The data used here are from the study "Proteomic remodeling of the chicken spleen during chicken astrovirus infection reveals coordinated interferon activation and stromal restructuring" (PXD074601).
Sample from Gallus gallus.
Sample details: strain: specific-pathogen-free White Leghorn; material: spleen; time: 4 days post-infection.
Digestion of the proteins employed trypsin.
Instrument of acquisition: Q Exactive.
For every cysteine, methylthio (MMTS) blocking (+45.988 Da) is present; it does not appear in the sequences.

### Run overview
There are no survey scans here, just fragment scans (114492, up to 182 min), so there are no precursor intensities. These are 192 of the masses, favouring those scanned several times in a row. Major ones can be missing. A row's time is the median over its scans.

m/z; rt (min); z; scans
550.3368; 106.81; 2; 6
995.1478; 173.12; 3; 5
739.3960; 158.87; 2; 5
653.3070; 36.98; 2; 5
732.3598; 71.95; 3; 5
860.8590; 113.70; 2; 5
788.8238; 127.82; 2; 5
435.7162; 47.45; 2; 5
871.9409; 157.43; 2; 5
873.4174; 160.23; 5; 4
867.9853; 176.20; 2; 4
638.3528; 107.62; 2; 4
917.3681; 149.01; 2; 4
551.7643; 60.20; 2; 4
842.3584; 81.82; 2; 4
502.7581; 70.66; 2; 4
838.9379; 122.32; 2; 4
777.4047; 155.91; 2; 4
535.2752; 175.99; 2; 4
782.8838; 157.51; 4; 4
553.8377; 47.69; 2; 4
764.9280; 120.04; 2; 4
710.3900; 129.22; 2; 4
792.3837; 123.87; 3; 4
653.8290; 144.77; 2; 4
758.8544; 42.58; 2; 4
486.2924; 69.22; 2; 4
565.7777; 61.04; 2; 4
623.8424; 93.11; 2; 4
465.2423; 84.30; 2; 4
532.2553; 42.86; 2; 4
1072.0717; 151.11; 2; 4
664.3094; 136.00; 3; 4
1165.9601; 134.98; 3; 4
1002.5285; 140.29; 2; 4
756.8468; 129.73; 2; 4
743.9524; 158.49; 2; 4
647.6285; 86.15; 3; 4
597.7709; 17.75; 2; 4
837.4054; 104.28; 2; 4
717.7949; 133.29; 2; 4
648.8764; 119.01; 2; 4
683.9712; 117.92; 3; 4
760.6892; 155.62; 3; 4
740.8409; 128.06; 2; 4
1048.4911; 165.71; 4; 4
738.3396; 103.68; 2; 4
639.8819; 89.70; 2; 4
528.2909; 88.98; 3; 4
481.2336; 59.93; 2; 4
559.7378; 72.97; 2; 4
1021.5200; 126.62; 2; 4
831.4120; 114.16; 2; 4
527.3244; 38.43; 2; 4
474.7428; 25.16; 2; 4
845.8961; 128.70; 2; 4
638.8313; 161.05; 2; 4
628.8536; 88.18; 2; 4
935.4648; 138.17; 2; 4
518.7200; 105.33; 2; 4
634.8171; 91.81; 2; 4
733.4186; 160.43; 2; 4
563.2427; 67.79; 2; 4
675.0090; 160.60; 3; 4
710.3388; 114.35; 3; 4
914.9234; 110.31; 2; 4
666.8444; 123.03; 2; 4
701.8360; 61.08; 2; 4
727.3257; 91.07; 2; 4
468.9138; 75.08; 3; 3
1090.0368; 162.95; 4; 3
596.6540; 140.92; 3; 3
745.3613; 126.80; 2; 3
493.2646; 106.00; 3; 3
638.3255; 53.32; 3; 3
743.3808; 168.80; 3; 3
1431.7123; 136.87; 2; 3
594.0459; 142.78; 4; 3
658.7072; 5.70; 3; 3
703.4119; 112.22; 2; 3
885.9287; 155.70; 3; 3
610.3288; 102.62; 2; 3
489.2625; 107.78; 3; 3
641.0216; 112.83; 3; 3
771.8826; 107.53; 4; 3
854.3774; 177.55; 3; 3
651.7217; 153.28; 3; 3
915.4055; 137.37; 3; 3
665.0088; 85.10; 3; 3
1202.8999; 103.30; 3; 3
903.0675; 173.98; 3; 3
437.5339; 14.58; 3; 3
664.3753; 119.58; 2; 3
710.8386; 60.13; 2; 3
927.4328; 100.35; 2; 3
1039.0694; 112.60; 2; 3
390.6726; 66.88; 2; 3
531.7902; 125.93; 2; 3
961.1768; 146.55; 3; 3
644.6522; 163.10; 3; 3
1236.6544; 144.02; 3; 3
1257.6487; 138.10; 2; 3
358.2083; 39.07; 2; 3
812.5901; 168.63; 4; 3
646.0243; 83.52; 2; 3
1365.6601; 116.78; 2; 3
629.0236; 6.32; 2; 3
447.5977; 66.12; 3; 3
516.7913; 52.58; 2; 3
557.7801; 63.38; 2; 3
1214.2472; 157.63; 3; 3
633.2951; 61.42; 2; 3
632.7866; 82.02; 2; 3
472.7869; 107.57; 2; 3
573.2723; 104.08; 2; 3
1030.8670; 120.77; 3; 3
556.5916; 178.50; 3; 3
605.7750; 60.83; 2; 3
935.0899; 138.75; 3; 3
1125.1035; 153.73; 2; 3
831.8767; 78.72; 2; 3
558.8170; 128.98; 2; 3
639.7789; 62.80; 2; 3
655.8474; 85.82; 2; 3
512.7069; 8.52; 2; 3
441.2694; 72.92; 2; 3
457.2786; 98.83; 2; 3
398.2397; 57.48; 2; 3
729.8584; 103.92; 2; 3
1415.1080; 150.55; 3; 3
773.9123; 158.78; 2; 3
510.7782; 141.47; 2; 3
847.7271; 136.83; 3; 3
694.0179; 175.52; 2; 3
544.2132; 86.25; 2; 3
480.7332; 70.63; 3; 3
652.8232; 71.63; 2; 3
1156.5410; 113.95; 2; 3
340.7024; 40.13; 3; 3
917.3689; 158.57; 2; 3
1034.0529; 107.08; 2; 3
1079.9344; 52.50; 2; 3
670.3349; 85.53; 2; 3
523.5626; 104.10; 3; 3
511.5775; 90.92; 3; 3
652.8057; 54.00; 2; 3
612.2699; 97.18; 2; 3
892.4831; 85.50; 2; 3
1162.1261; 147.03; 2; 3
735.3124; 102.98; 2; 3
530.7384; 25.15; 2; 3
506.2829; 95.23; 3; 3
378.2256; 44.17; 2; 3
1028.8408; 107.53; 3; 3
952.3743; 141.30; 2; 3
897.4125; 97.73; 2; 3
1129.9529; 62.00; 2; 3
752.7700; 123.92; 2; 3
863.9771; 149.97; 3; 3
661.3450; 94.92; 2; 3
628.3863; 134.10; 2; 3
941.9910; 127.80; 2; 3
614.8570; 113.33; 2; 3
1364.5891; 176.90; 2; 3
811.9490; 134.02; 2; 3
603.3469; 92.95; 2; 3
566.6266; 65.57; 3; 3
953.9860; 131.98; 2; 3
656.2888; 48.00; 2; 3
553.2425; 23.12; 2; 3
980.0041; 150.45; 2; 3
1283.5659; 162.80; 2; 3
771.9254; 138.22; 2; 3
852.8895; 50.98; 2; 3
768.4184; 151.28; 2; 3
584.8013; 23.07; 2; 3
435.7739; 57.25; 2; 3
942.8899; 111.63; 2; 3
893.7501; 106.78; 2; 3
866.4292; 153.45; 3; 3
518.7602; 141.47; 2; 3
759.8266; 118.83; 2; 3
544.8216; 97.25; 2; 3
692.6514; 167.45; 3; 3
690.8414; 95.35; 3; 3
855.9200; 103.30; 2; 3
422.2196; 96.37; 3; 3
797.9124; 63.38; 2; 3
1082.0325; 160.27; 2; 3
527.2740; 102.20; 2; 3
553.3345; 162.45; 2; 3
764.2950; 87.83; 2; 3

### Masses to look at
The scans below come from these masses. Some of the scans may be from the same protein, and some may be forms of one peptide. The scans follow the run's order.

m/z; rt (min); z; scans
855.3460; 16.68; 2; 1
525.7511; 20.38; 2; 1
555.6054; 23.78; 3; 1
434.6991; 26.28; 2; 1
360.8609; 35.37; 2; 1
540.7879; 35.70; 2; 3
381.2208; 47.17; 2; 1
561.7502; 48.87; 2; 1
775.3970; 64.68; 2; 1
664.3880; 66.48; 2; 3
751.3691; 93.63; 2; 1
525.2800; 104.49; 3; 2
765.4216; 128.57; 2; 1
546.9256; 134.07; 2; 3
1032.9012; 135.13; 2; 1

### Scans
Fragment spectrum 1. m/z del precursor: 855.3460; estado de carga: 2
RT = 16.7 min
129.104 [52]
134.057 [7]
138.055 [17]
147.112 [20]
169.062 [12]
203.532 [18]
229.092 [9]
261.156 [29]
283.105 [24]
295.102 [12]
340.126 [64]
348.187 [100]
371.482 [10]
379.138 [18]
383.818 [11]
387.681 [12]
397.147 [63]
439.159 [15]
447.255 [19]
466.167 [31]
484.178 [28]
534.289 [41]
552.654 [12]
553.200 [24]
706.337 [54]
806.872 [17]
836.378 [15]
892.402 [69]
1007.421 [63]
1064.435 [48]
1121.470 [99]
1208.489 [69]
Fragment ions: none
Putative IDs: no reliable match

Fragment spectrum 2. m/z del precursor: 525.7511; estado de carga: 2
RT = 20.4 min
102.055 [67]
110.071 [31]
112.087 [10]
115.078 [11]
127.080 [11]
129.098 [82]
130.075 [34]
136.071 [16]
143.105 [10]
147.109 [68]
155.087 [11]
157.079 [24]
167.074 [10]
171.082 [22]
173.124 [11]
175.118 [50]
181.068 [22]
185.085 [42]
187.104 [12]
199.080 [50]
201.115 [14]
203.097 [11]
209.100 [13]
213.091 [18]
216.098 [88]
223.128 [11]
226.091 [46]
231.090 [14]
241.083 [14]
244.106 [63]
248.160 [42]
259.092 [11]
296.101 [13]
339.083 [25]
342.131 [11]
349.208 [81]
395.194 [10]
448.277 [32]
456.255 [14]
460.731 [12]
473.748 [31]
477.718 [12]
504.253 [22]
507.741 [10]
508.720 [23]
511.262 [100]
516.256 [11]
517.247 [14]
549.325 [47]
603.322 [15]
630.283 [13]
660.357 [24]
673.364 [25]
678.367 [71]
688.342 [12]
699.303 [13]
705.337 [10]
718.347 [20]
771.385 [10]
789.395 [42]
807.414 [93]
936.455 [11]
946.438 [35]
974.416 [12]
Fragment ions:
248.16  y2
349.21  y3
448.28  y4
549.33  y5
678.37  y6
807.41  y7
936.46  y8
660.36  y6-H2O
789.40  y7-H2O
216.10  a2
102.06  imm E
Putative IDs:
1) NEEETVTTK (confidence 99%)
Protein: Clathrin interactor 1 (CLINT1, A0A8V0YJN8)

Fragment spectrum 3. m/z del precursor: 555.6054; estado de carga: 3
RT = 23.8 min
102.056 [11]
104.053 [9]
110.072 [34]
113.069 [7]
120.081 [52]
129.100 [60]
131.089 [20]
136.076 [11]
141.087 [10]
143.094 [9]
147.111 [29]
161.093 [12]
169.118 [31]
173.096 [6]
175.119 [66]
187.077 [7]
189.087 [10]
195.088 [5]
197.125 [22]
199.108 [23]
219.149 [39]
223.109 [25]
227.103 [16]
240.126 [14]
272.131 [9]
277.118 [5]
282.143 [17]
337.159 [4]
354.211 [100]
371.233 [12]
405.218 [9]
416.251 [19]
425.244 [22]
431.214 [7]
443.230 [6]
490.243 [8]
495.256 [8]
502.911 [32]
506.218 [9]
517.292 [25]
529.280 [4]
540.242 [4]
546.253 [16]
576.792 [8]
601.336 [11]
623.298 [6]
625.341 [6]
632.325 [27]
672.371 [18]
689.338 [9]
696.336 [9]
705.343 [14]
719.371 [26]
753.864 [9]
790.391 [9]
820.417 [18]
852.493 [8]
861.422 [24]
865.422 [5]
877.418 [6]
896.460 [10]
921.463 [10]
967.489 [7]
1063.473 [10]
Fragment ions:
147.11  y1
416.25  y4
601.34  y6
672.37  y7
405.22  y8++
896.46  y9
967.49  y10
576.79  y12++
705.34  y14++
753.86  y15++
502.91  y15+++
696.34  y14-H2O++
102.06  imm E
110.07  imm H
Putative IDs:
1) ASPEQNAASHAGQPTAK (confidence 99%)
Protein: Clathrin interactor 1 (CLINT1, A0A8V0YJN8)

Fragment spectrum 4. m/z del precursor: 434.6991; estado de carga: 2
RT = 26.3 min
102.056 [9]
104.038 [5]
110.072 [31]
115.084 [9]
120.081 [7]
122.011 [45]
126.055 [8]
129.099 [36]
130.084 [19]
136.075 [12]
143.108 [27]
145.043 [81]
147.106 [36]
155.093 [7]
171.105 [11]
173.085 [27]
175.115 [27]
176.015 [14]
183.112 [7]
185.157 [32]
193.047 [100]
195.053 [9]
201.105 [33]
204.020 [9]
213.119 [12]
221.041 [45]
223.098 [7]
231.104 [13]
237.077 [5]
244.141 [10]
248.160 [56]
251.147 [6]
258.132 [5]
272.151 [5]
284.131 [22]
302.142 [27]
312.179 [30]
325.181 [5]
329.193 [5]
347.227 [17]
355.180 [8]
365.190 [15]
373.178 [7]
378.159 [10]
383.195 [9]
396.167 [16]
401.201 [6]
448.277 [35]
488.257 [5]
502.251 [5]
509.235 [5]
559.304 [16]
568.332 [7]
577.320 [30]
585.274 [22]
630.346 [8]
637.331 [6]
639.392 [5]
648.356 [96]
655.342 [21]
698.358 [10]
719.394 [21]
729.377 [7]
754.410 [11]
Fragment ions:
248.16  y2
347.23  y3
448.28  y4
577.32  y5
648.36  y6
719.39  y7
221.04  b2
130.08  y1-NH3
559.30  y5-H2O
630.35  y6-H2O
122.01  a1
193.05  a2
401.20  internal-AETV
102.06  imm E
Putative IDs:
1) CAAETVTK (confidence 99%)
Protein: 10 kDa heat shock protein, mitochondrial (HSPE1, A0A8V0YR61)

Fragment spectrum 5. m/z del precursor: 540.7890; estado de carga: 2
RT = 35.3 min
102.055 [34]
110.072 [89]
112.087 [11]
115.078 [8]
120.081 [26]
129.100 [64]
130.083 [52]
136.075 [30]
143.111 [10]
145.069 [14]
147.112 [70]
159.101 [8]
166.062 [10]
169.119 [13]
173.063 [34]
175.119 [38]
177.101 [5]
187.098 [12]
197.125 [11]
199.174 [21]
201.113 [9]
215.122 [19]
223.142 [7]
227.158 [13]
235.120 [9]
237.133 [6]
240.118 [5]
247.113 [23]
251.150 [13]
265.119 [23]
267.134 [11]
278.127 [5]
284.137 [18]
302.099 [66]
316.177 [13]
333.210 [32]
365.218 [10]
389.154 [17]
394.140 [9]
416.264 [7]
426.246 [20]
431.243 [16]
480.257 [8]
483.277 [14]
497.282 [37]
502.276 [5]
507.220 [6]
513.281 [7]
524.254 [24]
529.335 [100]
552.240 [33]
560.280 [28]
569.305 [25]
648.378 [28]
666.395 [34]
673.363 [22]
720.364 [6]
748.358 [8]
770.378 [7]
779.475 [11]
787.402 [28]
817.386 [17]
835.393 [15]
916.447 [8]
Fragment ions:
147.11  y1
333.21  y3
529.34  y5
666.40  y6
779.48  y7
483.28  y9++
302.10  b3
552.24  b5
748.36  b7
835.39  b8
648.38  y6-H2O
817.39  b8-H2O
916.45  b9-H2O
720.36  a7
102.06  imm E
110.07  imm H
Putative IDs:
1) DGEIHPVSVK (confidence 99%)
Protein: 10 kDa heat shock protein, mitochondrial (HSPE1, A0A8V0YR61)

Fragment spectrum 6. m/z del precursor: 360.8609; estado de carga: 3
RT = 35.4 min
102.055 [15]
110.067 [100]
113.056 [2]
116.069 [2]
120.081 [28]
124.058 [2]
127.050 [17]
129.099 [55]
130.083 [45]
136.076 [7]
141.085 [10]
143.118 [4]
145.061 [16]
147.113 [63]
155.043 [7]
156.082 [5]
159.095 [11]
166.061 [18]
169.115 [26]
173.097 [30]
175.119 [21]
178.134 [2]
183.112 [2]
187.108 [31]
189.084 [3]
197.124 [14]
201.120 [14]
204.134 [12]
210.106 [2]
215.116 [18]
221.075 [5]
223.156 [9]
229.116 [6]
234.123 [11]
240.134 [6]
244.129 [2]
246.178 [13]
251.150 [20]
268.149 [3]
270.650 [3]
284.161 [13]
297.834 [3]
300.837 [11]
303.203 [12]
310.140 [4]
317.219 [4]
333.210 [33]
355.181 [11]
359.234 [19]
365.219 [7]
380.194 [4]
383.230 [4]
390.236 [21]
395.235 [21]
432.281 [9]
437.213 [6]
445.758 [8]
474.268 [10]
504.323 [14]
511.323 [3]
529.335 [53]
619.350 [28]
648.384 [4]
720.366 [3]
Same neutral mass as scan 5, at another charge and at about the same time. The peaks in common include that scan's y1, y3 and y5.
Fragment ions:
147.11  y1
246.18  y2
333.21  y3
432.28  y4
529.34  y5
390.24  y7++
130.08  y1-NH3
511.32  y5-H2O
648.38  y6-H2O
445.76  y8-H2O++
474.27  y9-H2O++
155.04  b2-H2O
145.06  a2
355.18  prec-NH3+++
284.16  internal-PVS
380.19  internal-EIH
383.23  internal-PVSV
437.21  internal-GEIH
102.06  imm E
Putative IDs:
1) DGEIHPVSVK (confidence 99%)
Protein: 10 kDa heat shock protein, mitochondrial (HSPE1, A0A8V0YR61)

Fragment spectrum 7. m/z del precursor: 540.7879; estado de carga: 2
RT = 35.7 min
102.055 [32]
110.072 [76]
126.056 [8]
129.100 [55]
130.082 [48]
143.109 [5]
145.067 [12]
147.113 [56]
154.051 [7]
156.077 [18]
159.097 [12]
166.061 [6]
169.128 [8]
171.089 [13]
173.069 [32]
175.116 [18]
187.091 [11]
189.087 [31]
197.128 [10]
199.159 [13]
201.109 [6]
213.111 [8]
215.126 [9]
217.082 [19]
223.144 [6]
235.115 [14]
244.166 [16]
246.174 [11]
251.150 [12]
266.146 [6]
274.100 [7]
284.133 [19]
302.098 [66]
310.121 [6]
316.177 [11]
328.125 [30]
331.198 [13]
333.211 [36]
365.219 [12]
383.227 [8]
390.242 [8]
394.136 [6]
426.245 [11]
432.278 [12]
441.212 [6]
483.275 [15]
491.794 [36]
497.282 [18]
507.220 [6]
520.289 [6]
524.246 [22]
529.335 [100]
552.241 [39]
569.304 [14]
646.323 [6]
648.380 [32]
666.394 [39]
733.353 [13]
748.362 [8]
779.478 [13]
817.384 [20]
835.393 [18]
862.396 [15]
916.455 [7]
Same neutral mass as scan 6, at another charge and at about the same time. Recurring here: that scan's y1, y3, y4, y5 and y7++.
Fragment ions:
147.11  y1
333.21  y3
432.28  y4
529.34  y5
666.39  y6
779.48  y7
390.24  y7++
483.28  y9++
302.10  b3
552.24  b5
748.36  b7
835.39  b8
648.38  y6-H2O
817.38  b8-H2O
916.46  b9-H2O
274.10  a3
524.25  a5
197.13  internal-PV
251.15  internal-IH
383.23  internal-PVSV
102.06  imm E
110.07  imm H
Putative IDs:
1) DGEIHPVSVK (confidence 99%)
Protein: 10 kDa heat shock protein, mitochondrial (HSPE1, A0A8V0YR61)

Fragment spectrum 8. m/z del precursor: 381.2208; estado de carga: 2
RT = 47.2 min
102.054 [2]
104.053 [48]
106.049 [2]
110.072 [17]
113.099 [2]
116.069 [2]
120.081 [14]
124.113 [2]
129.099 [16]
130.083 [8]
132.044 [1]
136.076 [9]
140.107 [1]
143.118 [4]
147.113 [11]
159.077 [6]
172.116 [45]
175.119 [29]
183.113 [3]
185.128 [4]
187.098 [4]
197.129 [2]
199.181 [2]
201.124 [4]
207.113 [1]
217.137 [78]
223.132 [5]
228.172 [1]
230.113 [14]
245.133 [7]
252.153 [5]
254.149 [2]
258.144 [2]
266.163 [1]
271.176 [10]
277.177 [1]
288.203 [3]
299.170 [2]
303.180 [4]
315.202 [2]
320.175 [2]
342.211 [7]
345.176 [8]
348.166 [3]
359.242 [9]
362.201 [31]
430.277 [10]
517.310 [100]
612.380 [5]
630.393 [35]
Fragment ions:
175.12  y1
288.20  y2
359.24  y3
430.28  y4
517.31  y5
630.39  y6
245.13  b2
271.18  y2-NH3
342.21  y3-NH3
612.38  y6-H2O
217.14  a2
159.08  internal-SA
183.11  internal-LS-H2O
185.13  internal-AL
201.12  internal-LS
230.11  internal-SAA
104.05  imm M
Putative IDs:
1) MLSAALR (confidence 99%)
Protein: Transcription elongation factor (TCEA1, A0A8V0XD38)

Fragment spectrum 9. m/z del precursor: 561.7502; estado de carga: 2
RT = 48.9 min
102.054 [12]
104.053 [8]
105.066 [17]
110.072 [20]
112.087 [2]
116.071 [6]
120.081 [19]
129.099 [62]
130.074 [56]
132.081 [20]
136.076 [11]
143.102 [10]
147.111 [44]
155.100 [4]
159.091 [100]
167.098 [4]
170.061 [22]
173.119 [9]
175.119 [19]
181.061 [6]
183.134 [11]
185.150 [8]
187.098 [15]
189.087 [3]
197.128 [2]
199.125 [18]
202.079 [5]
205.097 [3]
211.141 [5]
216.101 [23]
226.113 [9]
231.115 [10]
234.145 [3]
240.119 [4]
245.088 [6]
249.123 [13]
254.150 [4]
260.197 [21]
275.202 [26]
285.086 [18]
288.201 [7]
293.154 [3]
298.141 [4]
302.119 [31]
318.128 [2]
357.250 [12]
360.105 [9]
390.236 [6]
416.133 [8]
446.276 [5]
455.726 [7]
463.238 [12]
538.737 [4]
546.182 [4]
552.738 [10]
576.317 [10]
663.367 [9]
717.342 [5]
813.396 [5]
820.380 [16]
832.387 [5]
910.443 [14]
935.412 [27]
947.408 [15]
Fragment ions:
147.11  y1
390.24  y3
576.32  y4
820.38  y6
935.41  y7
302.12  b2
546.18  b4
552.74  prec-NH3++
360.11  internal-DED
102.05  imm E
159.09  imm W
Putative IDs:
1) WDEDWDKK picked at isotope +1 (confidence 95%)
Protein: Clathrin interactor 1 (CLINT1, A0A8V0YJN8)

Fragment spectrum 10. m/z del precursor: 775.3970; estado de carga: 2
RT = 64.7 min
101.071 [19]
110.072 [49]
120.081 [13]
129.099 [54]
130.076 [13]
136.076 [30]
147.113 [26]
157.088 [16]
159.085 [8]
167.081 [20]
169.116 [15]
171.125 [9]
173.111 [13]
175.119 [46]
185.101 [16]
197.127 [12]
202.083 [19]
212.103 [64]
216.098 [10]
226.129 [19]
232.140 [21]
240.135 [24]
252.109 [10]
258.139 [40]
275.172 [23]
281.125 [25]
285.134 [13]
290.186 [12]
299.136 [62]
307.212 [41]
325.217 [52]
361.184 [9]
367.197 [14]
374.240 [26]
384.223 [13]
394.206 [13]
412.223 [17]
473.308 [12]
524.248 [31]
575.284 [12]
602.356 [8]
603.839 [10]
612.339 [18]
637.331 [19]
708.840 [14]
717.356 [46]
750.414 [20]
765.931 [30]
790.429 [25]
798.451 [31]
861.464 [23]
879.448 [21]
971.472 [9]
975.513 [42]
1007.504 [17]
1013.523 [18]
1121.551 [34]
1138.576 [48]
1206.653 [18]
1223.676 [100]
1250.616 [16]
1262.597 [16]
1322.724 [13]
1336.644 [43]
Fragment ions:
147.11  y1
275.17  y2
374.24  y3
473.31  y4
602.36  y5
790.43  y7
861.46  y8
975.51  y9
1138.58  y10
212.10  b2
299.14  b3
412.22  b4
575.28  b5
1121.55  y10-NH3
281.13  b3-H2O
394.21  b4-H2O
384.22  a4
101.07  imm Q
136.08  imm Y
Putative IDs:
1) PNSLYNASTEVVQK (confidence 99%)
Protein: Clathrin interactor 1 (CLINT1, A0A8V0YJN8)

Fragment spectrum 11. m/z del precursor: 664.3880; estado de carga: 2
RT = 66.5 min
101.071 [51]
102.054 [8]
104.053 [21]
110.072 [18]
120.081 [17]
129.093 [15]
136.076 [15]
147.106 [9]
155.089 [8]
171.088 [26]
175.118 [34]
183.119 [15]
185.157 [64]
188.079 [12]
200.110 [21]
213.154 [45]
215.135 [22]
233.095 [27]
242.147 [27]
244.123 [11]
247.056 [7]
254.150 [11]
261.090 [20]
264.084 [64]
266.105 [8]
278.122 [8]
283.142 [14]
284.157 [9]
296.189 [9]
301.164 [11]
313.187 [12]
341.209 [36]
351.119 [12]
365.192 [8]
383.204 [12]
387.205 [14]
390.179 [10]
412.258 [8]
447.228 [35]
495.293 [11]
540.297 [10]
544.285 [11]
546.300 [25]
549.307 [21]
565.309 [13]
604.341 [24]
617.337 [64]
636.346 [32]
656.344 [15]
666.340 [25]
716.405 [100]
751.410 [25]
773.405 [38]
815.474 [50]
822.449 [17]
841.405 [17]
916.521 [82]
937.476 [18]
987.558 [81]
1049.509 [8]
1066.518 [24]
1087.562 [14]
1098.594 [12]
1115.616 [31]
Fragment ions:
175.12  y1
447.23  y5
546.30  y6
617.34  y7
716.41  y8
815.47  y9
916.52  y10
987.56  y11
1115.62  y12
412.26  b4
1098.59  y12-NH3
549.31  y12-H2O++
495.29  b5-H2O
313.19  internal-LQA
101.07  imm Q
Putative IDs:
1) VLQATVVAVGSGAR (confidence 99%)
Protein: 10 kDa heat shock protein, mitochondrial (HSPE1, A0A8V0YR61)
Apparently also in the isolation window: MEEDAFSATAVR, charge 2, m/z 663.80; its peaks: b2 261.09, y6 604.34, y7 751.41, y8 822.45, y9 937.48, y10 1066.52

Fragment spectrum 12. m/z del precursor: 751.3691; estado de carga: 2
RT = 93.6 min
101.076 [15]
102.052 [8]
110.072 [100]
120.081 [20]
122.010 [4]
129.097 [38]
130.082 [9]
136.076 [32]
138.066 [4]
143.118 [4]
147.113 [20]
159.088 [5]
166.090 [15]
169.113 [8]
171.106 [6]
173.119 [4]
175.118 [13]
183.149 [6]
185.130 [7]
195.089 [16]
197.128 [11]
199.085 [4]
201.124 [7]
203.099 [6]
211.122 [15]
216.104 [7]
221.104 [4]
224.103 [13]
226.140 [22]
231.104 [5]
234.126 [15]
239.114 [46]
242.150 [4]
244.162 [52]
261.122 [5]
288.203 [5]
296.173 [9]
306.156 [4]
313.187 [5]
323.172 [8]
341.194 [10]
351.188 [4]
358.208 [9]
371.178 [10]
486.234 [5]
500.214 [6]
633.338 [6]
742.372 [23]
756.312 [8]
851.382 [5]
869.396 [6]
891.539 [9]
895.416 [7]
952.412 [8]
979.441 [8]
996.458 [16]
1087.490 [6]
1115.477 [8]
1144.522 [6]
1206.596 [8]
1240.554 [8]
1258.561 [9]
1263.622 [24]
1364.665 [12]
Fragment ions:
147.11  y1
244.16  y2
358.21  y3
633.34  y5
895.42  y7
996.46  y8
1206.60  y10
1263.62  y11
1364.67  y12
239.11  b2
756.31  b7
869.40  b8
1144.52  b10
1258.56  b11
221.10  b2-H2O
851.38  b8-H2O
979.44  b9-H2O
1240.55  b11-H2O
211.12  a2
742.37  prec-H2O++
242.15  internal-LQ
110.07  imm H
120.08  imm F
Putative IDs:
1) HTGPITCLQFNPK (confidence 99%)
Protein: WD repeat-containing protein 82 (WDR82, Q5ZMV7)

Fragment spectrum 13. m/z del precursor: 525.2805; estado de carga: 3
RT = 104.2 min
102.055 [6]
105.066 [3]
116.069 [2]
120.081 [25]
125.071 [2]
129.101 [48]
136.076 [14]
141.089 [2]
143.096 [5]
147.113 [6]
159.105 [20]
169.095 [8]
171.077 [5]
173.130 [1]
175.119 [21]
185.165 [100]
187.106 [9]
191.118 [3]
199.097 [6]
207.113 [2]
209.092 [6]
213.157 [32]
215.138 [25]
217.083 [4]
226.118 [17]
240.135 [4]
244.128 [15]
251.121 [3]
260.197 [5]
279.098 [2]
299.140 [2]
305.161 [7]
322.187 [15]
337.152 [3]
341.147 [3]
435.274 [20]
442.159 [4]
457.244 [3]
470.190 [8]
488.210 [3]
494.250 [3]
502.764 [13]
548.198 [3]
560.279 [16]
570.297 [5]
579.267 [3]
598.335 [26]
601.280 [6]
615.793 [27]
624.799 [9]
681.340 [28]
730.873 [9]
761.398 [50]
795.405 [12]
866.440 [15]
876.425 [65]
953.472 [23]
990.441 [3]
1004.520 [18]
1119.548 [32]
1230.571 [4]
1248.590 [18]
Fragment ions:
175.12  y1
322.19  y2
435.27  y3
598.34  y4
761.40  y5
876.43  y6
1004.52  y7
502.76  y7++
1119.55  y8
560.28  y8++
1248.59  y9
624.80  y9++
681.34  y10++
730.87  y11++
213.16  b2
305.16  y2-NH3
494.25  y7-NH3++
1230.57  y9-H2O
615.79  y9-H2O++
185.17  a2
244.13  internal-DK
279.10  internal-DY
442.16  internal-DYY
102.06  imm E
120.08  imm F
136.08  imm Y
Putative IDs:
1) IVLEDKDYYLFR (confidence 99%)
Protein: 10 kDa heat shock protein, mitochondrial (HSPE1, A0A8V0YR61)

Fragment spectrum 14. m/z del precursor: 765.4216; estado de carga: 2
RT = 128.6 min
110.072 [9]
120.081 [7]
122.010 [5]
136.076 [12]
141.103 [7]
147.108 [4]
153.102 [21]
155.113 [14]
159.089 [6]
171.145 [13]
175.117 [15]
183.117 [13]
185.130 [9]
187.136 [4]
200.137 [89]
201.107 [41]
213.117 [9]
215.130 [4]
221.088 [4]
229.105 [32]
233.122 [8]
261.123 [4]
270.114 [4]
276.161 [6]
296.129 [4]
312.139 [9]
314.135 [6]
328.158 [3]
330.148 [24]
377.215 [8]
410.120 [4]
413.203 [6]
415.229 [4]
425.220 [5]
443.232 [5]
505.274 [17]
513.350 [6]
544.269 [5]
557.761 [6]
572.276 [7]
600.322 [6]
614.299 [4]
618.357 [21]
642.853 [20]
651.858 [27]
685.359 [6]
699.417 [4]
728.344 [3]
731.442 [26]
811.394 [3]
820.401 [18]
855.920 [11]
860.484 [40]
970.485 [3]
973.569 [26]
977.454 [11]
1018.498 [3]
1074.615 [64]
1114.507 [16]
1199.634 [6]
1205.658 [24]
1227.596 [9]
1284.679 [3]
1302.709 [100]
Fragment ions:
175.12  y1
377.22  y3
505.27  y4
618.36  y5
731.44  y6
860.48  y7
973.57  y8
1074.62  y9
1205.66  y10
1302.71  y11
651.86  y11++
642.85  y11-H2O++
200.14  a2
312.14  internal-PMT-H2O
330.15  internal-PMT
443.23  internal-IPMT
572.28  internal-PMTLE
685.36  internal-PMTLEL
Putative IDs:
1) NIPMTLELLQTTR (confidence 99%)
Protein: Transcription elongation factor (TCEA1, A0A8V0XD38)
Apparently also in the isolation window: VVETDPSPYCIVAPDTVIHCEGEPIKR, charge 4, m/z 765.61; its peaks: y4 513.35, y6 699.42, b7 728.34, y8 977.45, y9 1114.51, y10 1227.60

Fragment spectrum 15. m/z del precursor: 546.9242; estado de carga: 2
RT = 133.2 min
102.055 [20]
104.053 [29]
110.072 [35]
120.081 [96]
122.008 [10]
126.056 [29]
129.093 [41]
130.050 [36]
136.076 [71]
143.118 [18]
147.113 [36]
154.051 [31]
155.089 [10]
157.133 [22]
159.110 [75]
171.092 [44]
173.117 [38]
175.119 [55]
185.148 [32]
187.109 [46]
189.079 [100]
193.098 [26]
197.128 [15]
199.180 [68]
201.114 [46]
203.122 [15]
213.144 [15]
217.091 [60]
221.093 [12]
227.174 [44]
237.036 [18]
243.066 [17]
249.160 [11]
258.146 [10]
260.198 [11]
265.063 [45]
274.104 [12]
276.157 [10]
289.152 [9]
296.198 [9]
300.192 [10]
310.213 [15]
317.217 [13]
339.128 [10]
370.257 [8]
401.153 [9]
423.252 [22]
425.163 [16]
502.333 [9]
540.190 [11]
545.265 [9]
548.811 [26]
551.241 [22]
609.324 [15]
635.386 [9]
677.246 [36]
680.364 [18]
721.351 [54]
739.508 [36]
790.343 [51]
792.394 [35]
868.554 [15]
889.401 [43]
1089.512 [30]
Fragment ions: none
Putative IDs: no confident match

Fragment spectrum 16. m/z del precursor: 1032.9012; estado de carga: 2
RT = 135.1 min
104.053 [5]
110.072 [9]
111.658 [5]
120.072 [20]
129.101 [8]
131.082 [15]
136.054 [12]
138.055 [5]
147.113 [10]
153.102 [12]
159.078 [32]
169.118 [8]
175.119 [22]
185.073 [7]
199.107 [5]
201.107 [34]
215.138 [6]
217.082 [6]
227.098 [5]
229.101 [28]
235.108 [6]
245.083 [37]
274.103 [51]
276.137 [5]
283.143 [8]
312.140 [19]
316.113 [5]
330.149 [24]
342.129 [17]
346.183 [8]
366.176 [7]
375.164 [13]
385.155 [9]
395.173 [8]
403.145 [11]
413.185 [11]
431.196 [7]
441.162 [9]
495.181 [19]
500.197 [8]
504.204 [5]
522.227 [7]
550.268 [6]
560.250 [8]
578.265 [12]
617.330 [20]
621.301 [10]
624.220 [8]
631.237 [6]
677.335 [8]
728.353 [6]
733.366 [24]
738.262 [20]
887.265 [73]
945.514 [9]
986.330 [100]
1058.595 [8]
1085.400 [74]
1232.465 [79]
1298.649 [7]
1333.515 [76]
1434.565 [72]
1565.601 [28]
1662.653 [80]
Fragment ions:
175.12  y1
346.18  y3
495.18  y4
624.22  y5
738.26  y6
887.27  y7
986.33  y8
1085.40  y9
1232.47  y10
1333.52  y11
1434.57  y12
1565.60  y13
1662.65  y14
159.08  b2
274.10  b3
403.15  b4
500.20  b5
631.24  b6
131.08  a2
201.11  internal-PM-CO
229.10  internal-PM
312.14  internal-PMT-H2O
316.11  internal-ADE
330.15  internal-PMT
342.13  internal-DEP
431.20  internal-PMTT
578.27  internal-PMTTF
677.34  internal-PMTTFV
104.05  imm M
Putative IDs:
1) SADEPMTTFVVCNECGNR (confidence 99%)
Protein: Transcription elongation factor (TCEA1, A0A8V0XD38)

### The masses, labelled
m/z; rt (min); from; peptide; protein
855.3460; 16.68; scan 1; no label; -
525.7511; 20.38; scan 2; NEEETVTTK; CLINT1
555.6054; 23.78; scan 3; ASPEQNAASHAGQPTAK; CLINT1
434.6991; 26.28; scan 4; CAAETVTK; HSPE1
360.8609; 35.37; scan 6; DGEIHPVSVK; HSPE1
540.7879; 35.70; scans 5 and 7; DGEIHPVSVK; HSPE1
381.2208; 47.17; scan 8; MLSAALR; TCEA1
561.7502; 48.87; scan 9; WDEDWDKK picked at isotope +1; CLINT1
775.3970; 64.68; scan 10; PNSLYNASTEVVQK; CLINT1
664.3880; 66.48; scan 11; VLQATVVAVGSGAR; HSPE1
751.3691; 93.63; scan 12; HTGPITCLQFNPK; WDR82
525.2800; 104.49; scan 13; IVLEDKDYYLFR; HSPE1
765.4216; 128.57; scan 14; NIPMTLELLQTTR; TCEA1
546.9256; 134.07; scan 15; no label; -
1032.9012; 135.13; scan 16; SADEPMTTFVVCNECGNR; TCEA1

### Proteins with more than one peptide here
- Scans 2, 3, 9 and 10: 4 peptides of Clathrin interactor 1 (CLINT1, A0A8V0YJN8). These scans cover residues 238-245, 304-312, 350-366 and 529-542 of its 705 residues.
- Scans 4, 5, 6, 7, 11 and 13: 4 peptides of 10 kDa heat shock protein, mitochondrial (HSPE1, A0A8V0YR61). These scans cover residues 165-172, 185-198, 201-210 and 225-236 of its 246 residues.
- Scans 8, 14 and 16: 3 peptides of Transcription elongation factor (TCEA1, A0A8V0XD38). These scans cover residues 35-47, 150-156 and 287-304 of its 310 residues.